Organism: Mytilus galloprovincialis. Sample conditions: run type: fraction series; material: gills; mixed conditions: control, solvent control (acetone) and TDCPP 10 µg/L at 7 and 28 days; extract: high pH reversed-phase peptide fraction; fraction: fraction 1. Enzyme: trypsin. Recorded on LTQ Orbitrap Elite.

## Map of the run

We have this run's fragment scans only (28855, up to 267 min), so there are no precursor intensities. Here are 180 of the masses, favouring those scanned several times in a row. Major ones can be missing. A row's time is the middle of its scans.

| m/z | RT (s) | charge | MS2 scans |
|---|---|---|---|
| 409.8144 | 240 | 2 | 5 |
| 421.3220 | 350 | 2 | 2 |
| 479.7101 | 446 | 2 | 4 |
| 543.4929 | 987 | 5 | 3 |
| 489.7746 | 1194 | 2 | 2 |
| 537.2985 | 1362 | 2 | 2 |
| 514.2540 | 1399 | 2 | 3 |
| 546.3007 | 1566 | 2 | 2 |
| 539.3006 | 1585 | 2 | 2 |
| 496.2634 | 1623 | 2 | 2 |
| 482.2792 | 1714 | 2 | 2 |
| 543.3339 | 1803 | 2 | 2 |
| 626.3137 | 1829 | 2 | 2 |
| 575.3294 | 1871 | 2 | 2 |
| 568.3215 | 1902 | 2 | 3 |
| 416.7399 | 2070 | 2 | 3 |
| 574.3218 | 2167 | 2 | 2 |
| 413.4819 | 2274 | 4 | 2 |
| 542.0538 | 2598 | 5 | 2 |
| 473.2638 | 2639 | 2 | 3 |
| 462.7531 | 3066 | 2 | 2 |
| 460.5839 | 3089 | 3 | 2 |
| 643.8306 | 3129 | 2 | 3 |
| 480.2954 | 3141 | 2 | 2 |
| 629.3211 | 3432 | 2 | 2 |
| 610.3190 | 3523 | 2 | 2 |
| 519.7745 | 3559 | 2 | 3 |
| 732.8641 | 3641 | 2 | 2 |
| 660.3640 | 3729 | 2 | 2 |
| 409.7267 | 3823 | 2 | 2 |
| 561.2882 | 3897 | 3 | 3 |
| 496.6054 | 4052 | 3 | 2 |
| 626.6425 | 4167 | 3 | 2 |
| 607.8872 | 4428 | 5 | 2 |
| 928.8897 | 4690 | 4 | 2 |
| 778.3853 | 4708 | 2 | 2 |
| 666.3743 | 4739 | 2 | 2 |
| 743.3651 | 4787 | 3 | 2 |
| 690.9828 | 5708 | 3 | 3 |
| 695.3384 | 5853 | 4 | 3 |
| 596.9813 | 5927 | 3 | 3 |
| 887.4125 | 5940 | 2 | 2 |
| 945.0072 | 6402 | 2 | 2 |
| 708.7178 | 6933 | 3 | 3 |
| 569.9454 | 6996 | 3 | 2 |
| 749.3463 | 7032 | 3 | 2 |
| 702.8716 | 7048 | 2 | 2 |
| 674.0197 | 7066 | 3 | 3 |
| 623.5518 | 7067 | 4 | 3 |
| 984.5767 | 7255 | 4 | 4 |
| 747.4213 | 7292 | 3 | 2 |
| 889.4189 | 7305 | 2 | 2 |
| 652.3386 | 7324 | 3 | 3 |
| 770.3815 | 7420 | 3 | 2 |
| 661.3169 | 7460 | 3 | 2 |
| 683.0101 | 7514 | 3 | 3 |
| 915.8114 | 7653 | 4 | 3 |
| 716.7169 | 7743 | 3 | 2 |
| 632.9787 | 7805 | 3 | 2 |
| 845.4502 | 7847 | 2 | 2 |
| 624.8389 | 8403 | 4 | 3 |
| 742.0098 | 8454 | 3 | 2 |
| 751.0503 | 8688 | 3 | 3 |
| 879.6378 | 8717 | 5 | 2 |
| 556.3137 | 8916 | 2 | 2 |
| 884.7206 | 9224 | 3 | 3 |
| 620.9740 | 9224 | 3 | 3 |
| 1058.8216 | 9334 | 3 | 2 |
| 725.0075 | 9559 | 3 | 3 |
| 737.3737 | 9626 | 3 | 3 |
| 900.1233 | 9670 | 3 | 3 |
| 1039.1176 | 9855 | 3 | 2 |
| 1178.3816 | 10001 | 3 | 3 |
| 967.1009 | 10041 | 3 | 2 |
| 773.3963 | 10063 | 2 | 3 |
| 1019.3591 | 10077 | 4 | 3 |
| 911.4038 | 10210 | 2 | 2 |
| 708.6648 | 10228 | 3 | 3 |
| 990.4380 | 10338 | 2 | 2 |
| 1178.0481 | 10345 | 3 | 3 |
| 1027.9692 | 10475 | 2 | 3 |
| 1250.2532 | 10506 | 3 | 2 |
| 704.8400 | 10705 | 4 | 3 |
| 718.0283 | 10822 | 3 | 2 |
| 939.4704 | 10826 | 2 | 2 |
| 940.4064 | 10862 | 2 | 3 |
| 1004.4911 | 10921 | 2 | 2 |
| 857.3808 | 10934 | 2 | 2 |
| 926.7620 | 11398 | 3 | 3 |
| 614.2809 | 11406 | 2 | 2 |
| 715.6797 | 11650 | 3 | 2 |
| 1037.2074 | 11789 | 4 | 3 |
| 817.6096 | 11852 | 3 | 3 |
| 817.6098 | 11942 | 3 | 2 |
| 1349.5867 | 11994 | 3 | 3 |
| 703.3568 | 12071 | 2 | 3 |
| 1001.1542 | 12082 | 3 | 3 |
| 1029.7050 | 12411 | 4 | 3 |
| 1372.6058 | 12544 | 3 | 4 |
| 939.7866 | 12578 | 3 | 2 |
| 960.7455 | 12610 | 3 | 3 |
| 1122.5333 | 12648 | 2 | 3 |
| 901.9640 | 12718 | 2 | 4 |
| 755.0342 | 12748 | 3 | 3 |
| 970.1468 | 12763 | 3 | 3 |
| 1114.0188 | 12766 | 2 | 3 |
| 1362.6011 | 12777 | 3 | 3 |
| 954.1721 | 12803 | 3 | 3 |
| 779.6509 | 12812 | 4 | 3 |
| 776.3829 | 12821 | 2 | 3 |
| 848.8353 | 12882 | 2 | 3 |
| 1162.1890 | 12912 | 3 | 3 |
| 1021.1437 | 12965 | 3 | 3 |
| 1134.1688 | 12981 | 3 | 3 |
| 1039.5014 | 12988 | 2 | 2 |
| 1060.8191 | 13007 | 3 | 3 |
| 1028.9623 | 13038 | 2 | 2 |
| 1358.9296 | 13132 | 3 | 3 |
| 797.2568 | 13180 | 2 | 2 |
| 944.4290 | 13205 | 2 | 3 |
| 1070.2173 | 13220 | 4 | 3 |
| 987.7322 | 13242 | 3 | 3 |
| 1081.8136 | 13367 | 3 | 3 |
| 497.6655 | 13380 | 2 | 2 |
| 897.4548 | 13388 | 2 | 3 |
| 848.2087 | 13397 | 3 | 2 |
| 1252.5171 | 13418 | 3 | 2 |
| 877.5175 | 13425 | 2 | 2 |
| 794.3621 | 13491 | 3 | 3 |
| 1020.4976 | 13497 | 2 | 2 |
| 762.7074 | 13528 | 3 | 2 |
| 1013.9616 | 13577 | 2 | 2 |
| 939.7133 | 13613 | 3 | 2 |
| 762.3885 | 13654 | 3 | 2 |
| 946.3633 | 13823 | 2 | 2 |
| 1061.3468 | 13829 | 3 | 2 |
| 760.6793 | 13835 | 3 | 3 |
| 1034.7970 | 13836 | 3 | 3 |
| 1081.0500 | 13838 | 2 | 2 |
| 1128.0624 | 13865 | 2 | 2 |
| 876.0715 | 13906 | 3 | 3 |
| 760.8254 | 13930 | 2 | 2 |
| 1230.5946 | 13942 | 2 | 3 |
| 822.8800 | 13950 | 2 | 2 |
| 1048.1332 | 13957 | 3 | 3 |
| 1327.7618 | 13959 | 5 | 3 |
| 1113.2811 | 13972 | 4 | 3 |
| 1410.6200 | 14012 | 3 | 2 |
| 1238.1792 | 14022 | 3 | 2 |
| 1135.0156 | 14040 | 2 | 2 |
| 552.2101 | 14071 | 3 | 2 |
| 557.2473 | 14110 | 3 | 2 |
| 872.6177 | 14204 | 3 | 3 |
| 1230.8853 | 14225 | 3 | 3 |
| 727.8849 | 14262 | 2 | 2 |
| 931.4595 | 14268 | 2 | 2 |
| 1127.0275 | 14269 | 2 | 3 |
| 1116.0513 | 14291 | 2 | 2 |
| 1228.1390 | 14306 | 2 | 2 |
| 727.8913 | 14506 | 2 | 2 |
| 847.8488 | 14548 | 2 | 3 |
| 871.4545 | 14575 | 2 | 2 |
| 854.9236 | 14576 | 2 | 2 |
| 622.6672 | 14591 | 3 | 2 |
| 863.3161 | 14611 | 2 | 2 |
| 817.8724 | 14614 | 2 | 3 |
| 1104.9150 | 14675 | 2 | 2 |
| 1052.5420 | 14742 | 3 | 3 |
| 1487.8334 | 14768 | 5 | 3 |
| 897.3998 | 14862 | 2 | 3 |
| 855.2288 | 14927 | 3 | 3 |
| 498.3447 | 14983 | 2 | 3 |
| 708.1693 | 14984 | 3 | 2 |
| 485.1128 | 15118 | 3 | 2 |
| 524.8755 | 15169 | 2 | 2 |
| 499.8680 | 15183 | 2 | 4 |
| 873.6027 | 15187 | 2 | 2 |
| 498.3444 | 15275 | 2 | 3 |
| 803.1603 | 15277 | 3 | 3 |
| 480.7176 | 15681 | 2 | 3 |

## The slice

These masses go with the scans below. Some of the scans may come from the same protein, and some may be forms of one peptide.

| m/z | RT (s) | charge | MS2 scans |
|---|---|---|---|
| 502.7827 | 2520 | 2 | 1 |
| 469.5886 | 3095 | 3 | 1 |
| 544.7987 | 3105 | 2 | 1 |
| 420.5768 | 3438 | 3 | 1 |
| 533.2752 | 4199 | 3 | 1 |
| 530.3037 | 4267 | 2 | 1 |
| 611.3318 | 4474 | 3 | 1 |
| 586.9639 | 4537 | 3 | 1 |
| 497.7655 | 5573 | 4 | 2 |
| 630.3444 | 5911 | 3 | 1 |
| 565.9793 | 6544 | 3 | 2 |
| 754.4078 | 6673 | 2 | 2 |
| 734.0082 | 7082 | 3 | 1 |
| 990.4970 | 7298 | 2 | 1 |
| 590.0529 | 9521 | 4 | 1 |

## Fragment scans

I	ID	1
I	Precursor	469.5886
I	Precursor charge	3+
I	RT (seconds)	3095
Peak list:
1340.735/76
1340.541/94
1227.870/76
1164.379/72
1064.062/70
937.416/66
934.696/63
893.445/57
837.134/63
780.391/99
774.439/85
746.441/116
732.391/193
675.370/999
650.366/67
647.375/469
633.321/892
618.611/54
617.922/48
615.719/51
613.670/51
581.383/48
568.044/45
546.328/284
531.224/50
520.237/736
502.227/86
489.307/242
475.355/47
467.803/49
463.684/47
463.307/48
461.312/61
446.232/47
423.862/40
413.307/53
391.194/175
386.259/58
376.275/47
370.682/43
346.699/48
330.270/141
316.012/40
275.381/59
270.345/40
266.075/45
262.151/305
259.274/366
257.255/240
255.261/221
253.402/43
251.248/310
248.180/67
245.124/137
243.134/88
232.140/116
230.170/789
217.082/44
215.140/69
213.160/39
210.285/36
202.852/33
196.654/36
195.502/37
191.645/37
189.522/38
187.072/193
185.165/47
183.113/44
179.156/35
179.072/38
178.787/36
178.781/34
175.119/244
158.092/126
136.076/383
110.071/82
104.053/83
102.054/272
What each peak is:
102.05	Imm-E
104.05	Imm-M
158.09	y1-NH3
175.12	y1
185.17	internal VI-CO
187.07	internal GE
213.16	internal VI
215.14	internal IE-CO
217.08	internal ES
230.17	tag ion
243.13	internal IE
245.12	y2-NH3
262.15	y2
330.27	a1
391.19	y3
461.31	a2
489.31	b2
502.23	y4-H2O
520.24	y4
546.33	b3
633.32	y5
647.38	a4
675.37	b4
732.39	y6
746.44	a5
774.44	b5
Best candidate: K[TMT6plex]MGEVIEESR, 0.98
From: Rootletin (MGAL_10B030738, A0A8B6DTX0)

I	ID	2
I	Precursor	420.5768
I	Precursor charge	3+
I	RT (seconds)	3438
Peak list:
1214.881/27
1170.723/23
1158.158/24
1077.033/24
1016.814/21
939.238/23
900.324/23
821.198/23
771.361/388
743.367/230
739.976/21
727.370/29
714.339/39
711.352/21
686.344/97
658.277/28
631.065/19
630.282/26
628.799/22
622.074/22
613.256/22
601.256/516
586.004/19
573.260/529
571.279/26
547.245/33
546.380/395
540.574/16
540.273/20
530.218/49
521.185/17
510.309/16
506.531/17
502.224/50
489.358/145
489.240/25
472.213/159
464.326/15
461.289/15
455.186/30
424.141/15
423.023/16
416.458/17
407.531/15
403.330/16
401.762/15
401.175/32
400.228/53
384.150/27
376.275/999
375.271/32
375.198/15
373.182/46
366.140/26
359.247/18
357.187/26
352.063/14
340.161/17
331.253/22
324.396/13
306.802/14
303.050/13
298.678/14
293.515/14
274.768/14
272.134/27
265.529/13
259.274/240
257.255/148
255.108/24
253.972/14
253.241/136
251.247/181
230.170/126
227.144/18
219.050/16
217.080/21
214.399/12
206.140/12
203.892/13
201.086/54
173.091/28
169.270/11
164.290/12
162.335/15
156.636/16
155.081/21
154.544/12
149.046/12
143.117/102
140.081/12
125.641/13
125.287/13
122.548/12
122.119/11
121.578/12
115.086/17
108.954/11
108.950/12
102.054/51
What each peak is:
102.05	Imm-E
173.09	a2
201.09	b2
230.17	tag ion
272.13	internal RD
340.16	b3-NH3
357.19	b3
359.25	y1-NH3
376.28	y1
401.18	internal ERD
455.19	b4-NH3
472.21	b4
489.36	y2
530.22	internal ERDE
546.38	y3
573.26	a5
601.26	b5
686.34	a6
714.34	b6
743.37	a7
771.36	b7
Best candidate: AERDELGIK[TMT6plex], 0.99
From: Rootletin (MGAL_10B030738, A0A8B6DTX0)

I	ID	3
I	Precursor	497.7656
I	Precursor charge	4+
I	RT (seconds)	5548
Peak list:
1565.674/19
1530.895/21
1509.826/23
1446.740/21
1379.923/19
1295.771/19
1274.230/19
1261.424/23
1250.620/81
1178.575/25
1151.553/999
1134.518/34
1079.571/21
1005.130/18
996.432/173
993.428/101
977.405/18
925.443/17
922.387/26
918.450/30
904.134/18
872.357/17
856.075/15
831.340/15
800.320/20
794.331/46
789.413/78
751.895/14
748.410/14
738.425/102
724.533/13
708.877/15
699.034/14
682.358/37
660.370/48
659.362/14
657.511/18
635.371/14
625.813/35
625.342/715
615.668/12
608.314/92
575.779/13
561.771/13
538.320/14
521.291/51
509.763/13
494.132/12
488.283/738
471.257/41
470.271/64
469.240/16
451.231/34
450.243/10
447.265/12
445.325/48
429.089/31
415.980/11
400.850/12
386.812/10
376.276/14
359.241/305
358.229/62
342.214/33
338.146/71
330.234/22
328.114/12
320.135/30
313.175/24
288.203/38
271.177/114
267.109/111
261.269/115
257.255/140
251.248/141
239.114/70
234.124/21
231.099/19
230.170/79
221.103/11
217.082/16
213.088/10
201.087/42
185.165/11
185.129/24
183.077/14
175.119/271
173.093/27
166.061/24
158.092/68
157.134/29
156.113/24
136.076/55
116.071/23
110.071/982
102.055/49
What each peak is:
102.06	Imm-E
110.07	Imm-H
136.08	Imm-Y
157.13	internal AL-CO
158.09	y1-NH3
173.09	internal EA-CO
175.12	y1
183.08	internal EA-H2O
185.13	internal AL
201.09	internal EA
213.09	internal ET-H2O
217.08	internal TD
230.17	tag ion
231.10	internal ET
239.11	internal HE-CO
267.11	internal HE
271.18	y2-NH3
288.20	y2
313.18	y5^2+
320.14	internal HEA-H2O
330.23	a1
338.15	internal HEA
342.21	y3-NH3
358.23	b1
359.24	y3
451.23	internal IHEA
470.27	y4-H2O
471.26	y4-NH3
488.28	y4
509.76	b6-H2O^2+
521.29	b2
608.31	y5-NH3
625.34	y5
625.81	b8^2+
660.37	b3-NH3
682.36	b9^2+
738.43	y6
789.41	b4-NH3
918.45	b5-NH3
1134.52	b7-NH3
1151.55	b7
1250.62	b8
Best candidate: [TMT6plex]-QYREETDVIHEALR, 0.99
From: Rootletin (MGAL_10B030738, A0A8B6DTX0)

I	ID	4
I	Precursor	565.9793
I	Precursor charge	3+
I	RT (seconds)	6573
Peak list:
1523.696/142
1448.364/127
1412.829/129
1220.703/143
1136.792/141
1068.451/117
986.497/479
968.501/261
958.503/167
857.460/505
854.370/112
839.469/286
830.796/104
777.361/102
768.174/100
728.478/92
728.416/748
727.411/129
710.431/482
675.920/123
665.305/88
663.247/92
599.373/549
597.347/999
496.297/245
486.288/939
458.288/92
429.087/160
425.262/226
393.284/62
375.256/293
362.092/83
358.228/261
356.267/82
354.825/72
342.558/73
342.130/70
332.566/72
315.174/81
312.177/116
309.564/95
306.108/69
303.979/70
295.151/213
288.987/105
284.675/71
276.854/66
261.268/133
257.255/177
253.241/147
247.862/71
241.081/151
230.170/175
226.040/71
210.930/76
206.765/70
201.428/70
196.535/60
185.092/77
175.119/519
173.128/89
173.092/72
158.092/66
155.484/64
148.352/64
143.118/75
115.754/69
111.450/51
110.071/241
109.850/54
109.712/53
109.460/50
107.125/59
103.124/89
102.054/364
What each peak is:
102.05	Imm-E
110.07	Imm-H
158.09	y1-NH3
173.09	internal TA
175.12	y1
230.17	tag ion
295.15	y2-NH3
312.18	y2
358.23	b1
425.26	y3
458.29	a2
486.29	b2
496.30	y4
597.35	y5
599.37	b3
710.43	y6
728.42	b4
839.47	y7
857.46	b5
958.50	a6
986.50	b6
Best candidate: [TMT6plex]-QQLEEEITAIHR, 0.99
From: Rootletin (MGAL_10B030738, A0A8B6DTX0)

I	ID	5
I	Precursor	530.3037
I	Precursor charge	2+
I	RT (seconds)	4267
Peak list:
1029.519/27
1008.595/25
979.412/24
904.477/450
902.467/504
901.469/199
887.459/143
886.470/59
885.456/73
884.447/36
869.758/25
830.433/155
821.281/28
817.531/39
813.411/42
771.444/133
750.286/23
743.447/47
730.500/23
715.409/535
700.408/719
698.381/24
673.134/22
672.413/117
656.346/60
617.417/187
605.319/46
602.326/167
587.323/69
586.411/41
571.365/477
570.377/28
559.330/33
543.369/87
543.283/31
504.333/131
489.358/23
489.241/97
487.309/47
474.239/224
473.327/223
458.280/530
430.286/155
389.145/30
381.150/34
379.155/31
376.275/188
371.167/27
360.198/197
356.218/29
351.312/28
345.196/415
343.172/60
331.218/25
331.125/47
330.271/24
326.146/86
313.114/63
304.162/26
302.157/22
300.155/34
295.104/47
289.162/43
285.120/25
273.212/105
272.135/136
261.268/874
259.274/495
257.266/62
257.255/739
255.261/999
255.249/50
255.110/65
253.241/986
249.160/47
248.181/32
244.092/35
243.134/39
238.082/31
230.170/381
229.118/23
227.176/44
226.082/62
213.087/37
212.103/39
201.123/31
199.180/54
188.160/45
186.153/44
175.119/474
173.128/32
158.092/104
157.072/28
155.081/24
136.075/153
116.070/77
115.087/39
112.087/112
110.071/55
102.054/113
What each peak is:
102.05	Imm-E
112.09	Imm-R-NH3
158.09	y1-NH3
175.12	y1
230.17	tag ion
272.14	y2-NH3
289.16	y2
343.17	y3-NH3
345.20	b1
356.22	internal LIE
360.20	y3
430.29	a2
458.28	b2
489.24	y4
543.37	a3
571.37	b3
602.33	y5
672.41	a4
698.38	y6-NH3
700.41	b4
715.41	y6
743.45	a5
771.44	b5
Best candidate: [TMT6plex]-DLIEANR, 0.99
From: Rootletin (MGAL_10B030738, A0A8B6DTX0)

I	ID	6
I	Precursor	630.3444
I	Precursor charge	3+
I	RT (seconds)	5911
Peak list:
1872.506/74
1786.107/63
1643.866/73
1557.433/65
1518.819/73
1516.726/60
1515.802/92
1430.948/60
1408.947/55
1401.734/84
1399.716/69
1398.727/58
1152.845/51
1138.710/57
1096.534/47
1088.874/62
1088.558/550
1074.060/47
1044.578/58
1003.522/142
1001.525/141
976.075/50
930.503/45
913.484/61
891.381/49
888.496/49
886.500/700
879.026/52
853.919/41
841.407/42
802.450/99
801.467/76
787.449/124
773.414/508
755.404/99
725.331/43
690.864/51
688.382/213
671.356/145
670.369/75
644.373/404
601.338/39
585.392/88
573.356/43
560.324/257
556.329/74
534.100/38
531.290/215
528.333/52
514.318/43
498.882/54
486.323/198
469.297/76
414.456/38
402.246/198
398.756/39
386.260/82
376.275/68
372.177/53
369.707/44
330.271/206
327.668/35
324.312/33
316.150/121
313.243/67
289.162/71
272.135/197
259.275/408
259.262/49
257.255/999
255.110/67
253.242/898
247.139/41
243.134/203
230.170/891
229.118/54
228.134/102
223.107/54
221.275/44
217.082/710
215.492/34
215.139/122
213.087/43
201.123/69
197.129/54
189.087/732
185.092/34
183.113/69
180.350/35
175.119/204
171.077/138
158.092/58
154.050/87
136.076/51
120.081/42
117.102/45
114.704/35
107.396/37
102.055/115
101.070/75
What each peak is:
101.07	Imm-Q
102.06	Imm-E
158.09	y1-NH3
175.12	y1
189.09	a2
217.08	b2
230.17	tag ion
272.14	y2-NH3
289.16	y2
316.15	b3
372.18	internal ELE
402.25	y3
531.29	y4
560.32	internal K[TMT6plex]SD
573.36	internal QK[TMT6plex]S
585.39	internal VQK[TMT6plex]
601.34	y13^3+
644.37	y5
671.36	b10-NH3^2+
688.38	internal QK[TMT6plex]SD
755.40	y6-H2O
773.41	y6
801.47	b5
886.50	y7
888.50	b6
1001.53	y8
1003.52	b7
1088.56	y9
Best candidate: SEVQK[TMT6plex]SDLELEINR, 0.99
From: Rootletin (MGAL_10B030738, A0A8B6DTX0)

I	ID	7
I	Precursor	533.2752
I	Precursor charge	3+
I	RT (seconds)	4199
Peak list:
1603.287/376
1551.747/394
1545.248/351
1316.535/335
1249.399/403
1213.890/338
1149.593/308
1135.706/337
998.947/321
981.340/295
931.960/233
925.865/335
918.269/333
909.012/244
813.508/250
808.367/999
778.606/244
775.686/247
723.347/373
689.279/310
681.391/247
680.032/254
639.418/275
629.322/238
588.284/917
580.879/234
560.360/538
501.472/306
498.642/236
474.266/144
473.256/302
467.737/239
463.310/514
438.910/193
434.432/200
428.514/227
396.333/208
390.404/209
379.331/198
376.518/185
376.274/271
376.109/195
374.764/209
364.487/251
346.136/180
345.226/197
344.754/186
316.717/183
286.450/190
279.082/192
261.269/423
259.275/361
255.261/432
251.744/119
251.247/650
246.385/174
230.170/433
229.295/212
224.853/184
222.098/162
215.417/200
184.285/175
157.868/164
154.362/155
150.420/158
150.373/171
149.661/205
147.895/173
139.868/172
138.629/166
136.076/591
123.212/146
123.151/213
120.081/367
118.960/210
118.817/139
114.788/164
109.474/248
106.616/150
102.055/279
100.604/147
What each peak is:
102.06	Imm-E
136.08	Imm-Y
230.17	tag ion
376.27	y1
463.31	y2
473.26	b3
560.36	y3
588.28	b4
808.37	b6
Best candidate: [TMT6plex]-GEGDYGETPSK[TMT6plex], 0.98
From: Rootletin (MGAL_10B030738, A0A8B6DTX0)

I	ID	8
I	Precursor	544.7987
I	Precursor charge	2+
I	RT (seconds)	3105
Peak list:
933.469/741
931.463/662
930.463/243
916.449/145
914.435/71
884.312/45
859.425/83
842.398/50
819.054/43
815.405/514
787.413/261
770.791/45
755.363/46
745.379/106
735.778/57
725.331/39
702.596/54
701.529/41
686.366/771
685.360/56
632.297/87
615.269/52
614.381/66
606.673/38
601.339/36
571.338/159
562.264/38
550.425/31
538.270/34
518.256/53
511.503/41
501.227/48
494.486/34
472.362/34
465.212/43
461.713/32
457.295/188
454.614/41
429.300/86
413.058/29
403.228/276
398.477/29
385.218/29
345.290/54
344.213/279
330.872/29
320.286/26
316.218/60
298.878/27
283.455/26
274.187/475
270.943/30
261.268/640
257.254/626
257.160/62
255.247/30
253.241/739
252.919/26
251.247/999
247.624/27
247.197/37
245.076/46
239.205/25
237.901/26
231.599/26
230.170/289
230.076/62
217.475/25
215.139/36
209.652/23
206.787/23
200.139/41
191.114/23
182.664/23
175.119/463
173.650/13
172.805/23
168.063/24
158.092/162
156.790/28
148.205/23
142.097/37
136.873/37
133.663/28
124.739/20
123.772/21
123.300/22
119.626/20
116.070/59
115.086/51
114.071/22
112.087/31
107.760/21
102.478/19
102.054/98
What each peak is:
102.05	Imm-E
112.09	Imm-R-NH3
158.09	y1-NH3
175.12	y1
230.17	tag ion
257.16	y2-NH3
274.19	y2
316.22	a1
344.21	b1
385.22	y3-H2O
403.23	y3
429.30	a2
457.30	b2
501.23	y4-NH3
518.26	y4
571.34	b3
615.27	y5-NH3
632.30	y5
686.37	b4
745.38	y6
787.41	a5
815.41	b5
Best candidate: [TMT6plex]-NINDEVR, 0.99
From: Rootletin (MGAL_10B030738, A0A8B6DTX0)

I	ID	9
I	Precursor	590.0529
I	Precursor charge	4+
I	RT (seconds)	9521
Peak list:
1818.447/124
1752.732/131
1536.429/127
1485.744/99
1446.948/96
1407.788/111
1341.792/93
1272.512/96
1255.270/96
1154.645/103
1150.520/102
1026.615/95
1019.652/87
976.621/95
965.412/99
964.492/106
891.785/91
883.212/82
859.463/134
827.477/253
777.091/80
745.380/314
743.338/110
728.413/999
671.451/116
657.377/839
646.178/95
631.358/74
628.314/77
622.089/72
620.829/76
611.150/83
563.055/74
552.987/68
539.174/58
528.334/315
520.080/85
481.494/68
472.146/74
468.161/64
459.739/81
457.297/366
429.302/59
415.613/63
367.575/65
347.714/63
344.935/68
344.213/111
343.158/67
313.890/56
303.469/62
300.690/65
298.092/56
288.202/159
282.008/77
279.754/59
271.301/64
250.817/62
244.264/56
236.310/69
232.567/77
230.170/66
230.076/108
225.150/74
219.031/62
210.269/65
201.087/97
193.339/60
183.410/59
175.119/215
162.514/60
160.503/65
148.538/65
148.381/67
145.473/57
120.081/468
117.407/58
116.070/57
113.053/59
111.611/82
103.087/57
What each peak is:
175.12	y1
230.17	tag ion
343.16	internal IND
344.21	b1
429.30	a2
457.30	b2
528.33	b3
628.31	y6-NH3
657.38	b4
728.41	b5
743.34	y7-NH3
827.48	b6
Best candidate: [TMT6plex]-NIAEAVINDADELDAEGGRR, 0.90
From: Rootletin (MGAL_10B030738, A0A8B6DTX0)

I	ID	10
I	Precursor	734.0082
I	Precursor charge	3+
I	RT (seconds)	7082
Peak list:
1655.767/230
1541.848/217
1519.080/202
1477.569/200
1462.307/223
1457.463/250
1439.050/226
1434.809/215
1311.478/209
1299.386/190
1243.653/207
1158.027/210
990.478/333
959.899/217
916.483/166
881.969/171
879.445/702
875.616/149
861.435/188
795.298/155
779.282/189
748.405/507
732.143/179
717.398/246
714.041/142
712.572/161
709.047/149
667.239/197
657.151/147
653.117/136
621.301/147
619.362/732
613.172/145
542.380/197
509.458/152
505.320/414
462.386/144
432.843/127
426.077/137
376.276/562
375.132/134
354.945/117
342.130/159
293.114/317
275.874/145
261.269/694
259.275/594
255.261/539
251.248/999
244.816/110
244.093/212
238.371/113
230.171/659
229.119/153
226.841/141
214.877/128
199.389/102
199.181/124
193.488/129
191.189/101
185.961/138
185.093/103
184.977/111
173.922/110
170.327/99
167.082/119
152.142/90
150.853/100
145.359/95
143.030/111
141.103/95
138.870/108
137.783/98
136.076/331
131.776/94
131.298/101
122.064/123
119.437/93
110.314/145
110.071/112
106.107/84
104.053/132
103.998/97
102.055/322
What each peak is:
102.06	Imm-E
104.05	Imm-M
136.08	Imm-Y
230.17	tag ion
293.11	b2
375.13	internal EMN
376.28	y1
505.32	y2
619.36	y3
667.24	b5
748.41	y4
795.30	b6
861.44	y5-H2O
879.45	y5
990.48	y6-NH3
Best candidate: YEMNEQVEGLQMENEK[TMT6plex], 0.99
From: Rootletin (MGAL_10B030738, A0A8B6DTX0)

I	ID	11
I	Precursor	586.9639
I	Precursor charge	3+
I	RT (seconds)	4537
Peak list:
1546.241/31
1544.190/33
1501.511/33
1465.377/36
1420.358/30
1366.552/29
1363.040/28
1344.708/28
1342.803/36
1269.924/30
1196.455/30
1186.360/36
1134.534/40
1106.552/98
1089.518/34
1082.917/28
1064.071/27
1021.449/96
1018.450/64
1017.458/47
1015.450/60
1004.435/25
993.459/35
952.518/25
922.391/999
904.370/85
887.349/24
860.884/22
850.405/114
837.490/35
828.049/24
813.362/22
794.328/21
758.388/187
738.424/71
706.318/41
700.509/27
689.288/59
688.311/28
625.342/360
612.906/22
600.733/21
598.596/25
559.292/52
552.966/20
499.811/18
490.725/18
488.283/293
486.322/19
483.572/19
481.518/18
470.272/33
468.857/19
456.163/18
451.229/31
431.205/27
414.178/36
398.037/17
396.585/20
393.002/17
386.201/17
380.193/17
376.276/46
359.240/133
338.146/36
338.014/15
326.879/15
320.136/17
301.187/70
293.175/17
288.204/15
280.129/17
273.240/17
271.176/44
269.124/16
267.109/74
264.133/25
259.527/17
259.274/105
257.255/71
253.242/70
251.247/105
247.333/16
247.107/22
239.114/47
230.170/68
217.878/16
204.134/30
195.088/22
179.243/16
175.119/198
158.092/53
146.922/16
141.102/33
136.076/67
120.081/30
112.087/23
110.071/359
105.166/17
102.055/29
Relative to scan 3, the neutral mass is about 229.16 Da lighter. The peaks in common include that scan's y1, y2, y3, y4, y5 and y6. Shifted by that mass: scan 3's b7 to 922.39, b8 to 1021.45.
What each peak is:
102.06	Imm-E
110.07	Imm-H
112.09	Imm-R-NH3
136.08	Imm-Y
158.09	y1-NH3
175.12	y1
239.11	internal HE-CO
264.13	a2
267.11	internal HE
271.18	y2-NH3
288.20	y2
320.14	internal HEA-H2O
338.15	internal HEA
359.24	y3
380.19	internal IHE
431.21	b3-NH3
451.23	internal IHEA
470.27	y4-H2O
488.28	y4
625.34	y5
688.31	b5-H2O
689.29	b5-NH3
706.32	b5
738.42	y6
837.49	y7
904.37	b7-H2O
922.39	b7
952.52	y8
993.46	a8
1004.44	b8-NH3
1021.45	b8
1106.55	a9
1134.53	b9
Best candidate: QYREETDVIHEALR, 0.99
From: Rootletin (MGAL_10B030738, A0A8B6DTX0)

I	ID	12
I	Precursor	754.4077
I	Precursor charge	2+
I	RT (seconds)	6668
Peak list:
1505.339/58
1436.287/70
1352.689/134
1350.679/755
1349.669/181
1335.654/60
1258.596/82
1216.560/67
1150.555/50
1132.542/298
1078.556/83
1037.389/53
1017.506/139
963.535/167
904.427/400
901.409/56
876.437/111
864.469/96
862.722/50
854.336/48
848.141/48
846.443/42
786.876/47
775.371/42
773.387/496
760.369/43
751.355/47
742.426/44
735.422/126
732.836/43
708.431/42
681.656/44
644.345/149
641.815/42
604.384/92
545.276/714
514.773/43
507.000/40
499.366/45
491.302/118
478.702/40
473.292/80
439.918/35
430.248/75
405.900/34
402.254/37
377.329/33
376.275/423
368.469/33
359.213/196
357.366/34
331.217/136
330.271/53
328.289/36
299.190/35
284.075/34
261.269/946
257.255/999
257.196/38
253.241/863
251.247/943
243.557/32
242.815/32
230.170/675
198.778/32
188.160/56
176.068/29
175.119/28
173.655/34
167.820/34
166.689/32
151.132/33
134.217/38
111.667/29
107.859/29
What each peak is:
230.17	tag ion
331.22	a1
359.21	b1
376.28	y1
402.25	a2
430.25	b2
473.29	y2-H2O
491.30	y2
545.28	b3
604.38	y3
644.35	b4
735.42	y4
773.39	b5
864.47	y5
876.44	a6
904.43	b6
963.54	y6
1017.51	b7
1078.56	y7
1132.54	b8
Best candidate: [TMT6plex]-EADVEMIDK[TMT6plex], 0.99
From: Uncharacterized protein (MGAL_10B045549, A0A8B6FSC2)

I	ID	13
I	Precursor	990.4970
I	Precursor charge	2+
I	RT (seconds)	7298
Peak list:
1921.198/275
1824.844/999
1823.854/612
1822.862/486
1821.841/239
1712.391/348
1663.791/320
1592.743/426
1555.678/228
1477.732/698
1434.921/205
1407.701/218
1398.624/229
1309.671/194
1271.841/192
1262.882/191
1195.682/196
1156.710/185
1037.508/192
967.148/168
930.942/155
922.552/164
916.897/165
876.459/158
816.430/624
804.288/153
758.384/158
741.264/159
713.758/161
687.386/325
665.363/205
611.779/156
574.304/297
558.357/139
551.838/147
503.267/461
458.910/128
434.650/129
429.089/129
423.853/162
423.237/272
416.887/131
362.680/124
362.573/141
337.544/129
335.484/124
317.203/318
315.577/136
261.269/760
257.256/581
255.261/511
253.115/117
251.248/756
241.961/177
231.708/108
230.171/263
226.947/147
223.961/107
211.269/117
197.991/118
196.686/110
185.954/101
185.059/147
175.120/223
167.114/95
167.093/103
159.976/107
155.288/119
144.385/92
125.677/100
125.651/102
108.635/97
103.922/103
What each peak is:
175.12	y1
230.17	tag ion
317.20	b1
423.24	y3
503.27	b3
574.30	b4
665.36	y5
687.39	b5
816.43	b6
1477.73	y12
1592.74	y13
1663.79	y14
Best candidate: [TMT6plex]-SADALEQNQELEFTR, 0.98
From: Aconitate hydratase (MGAL_10B028179, A0A8B6GTU2)

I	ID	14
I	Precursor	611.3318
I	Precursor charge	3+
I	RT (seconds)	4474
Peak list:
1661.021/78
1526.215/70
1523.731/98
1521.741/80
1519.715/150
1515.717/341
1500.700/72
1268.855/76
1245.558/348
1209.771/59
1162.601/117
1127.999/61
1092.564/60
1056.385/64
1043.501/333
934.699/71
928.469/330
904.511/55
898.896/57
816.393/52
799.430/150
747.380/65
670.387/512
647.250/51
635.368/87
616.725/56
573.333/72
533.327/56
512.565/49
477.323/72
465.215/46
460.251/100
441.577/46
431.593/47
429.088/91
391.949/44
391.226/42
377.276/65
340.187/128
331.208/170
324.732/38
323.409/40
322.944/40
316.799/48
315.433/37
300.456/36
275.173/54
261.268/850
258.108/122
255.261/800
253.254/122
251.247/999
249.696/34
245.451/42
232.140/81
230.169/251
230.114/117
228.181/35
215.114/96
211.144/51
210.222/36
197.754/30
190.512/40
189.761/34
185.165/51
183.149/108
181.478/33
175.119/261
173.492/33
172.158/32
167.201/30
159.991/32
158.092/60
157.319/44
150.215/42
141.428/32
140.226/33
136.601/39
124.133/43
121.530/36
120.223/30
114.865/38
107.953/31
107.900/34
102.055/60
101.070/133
What each peak is:
102.06	Imm-E
158.09	y1-NH3
175.12	y1
215.11	y2-NH3
230.17	tag ion
232.14	y2
331.21	y3
340.19	internal EPI
460.25	y4
573.33	y5
670.39	y6
799.43	y7
904.51	b4
928.47	y8
1043.50	y9
1162.60	b6
1245.56	y11
Best candidate: [TMT6plex]-K[TMT6plex]SDDEEPIEVGR, 0.99
From: cAMP-dependent protein kinase regulator (MGAL_10B005773, A0A8B6DWN7)

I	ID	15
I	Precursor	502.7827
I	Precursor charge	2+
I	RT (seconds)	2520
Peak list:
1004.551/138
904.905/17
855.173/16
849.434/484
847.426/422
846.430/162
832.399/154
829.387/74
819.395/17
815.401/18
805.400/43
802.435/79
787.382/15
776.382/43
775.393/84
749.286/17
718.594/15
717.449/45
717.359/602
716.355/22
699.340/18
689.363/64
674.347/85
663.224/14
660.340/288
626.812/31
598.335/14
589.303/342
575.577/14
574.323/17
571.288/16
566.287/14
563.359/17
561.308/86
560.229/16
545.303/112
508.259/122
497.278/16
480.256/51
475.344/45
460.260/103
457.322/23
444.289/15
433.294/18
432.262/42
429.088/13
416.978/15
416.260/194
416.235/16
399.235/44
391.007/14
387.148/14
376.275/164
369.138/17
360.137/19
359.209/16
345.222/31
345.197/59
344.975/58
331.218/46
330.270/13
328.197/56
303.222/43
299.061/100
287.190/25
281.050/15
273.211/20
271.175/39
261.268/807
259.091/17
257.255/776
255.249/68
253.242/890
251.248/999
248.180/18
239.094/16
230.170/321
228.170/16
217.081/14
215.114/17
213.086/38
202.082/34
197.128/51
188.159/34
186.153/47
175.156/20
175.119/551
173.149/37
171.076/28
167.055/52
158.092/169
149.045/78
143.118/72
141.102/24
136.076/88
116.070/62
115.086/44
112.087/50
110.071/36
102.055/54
What each peak is:
102.06	Imm-E
112.09	Imm-R-NH3
158.09	y1-NH3
175.12	y1
230.17	tag ion
271.18	y2-NH3
303.22	a1
328.20	y3-NH3
331.22	b1
345.22	y3
387.15	internal EEAG
399.24	y4-NH3
416.26	y4
432.26	a2
460.26	b2
545.30	y5
561.31	a3
571.29	b3-H2O
589.30	b3
660.34	b4
674.35	y6
689.36	a5
717.36	b5
1004.55	precursor
Best candidate: [TMT6plex]-TEEAGLR, 0.90
From: Rootletin (MGAL_10B030738, A0A8B6DTX0)

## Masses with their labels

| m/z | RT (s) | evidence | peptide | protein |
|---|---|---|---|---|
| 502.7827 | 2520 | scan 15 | [TMT6plex]-TEEAGLR | Rootletin (A0A8B6DTX0) |
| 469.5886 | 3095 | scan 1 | K[TMT6plex]MGEVIEESR | Rootletin (A0A8B6DTX0) |
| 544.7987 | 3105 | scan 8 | [TMT6plex]-NINDEVR | Rootletin (A0A8B6DTX0) |
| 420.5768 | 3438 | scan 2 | AERDELGIK[TMT6plex] | Rootletin (A0A8B6DTX0) |
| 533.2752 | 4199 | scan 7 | [TMT6plex]-GEGDYGETPSK[TMT6plex] | Rootletin (A0A8B6DTX0) |
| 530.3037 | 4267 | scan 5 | [TMT6plex]-DLIEANR | Rootletin (A0A8B6DTX0) |
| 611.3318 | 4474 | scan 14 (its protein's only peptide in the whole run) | [TMT6plex]-K[TMT6plex]SDDEEPIEVGR | cAMP-dependent protein kinase regulator (A0A8B6DWN7) (rests on one peptide) |
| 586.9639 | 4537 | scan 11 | QYREETDVIHEALR | Rootletin (A0A8B6DTX0) |
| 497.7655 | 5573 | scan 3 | [TMT6plex]-QYREETDVIHEALR | Rootletin (A0A8B6DTX0) |
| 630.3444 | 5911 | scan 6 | SEVQK[TMT6plex]SDLELEINR | Rootletin (A0A8B6DTX0) |
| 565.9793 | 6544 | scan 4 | [TMT6plex]-QQLEEEITAIHR | Rootletin (A0A8B6DTX0) |
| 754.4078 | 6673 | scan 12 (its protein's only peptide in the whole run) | [TMT6plex]-EADVEMIDK[TMT6plex] | Uncharacterized protein (A0A8B6FSC2) (rests on one peptide) |
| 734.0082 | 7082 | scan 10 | YEMNEQVEGLQMENEK[TMT6plex] | Rootletin (A0A8B6DTX0) |
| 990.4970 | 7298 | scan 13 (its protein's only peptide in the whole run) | [TMT6plex]-SADALEQNQELEFTR | Aconitate hydratase (A0A8B6GTU2) (rests on one peptide) |
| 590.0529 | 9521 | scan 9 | [TMT6plex]-NIAEAVINDADELDAEGGRR | Rootletin (A0A8B6DTX0) |

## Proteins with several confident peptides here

- Scans 1, 2, 3, 4, 5, 6, 7, 8, 9, 10, 11 and 15: 11 peptides of Rootletin (MGAL_10B030738, A0A8B6DTX0). These scans cover residues 127-135, 149-159, 485-518, 652-667, 752-765, 768-774, 855-866, 1215-1221, 1243-1249 and 1390-1399 of its 1630 residues.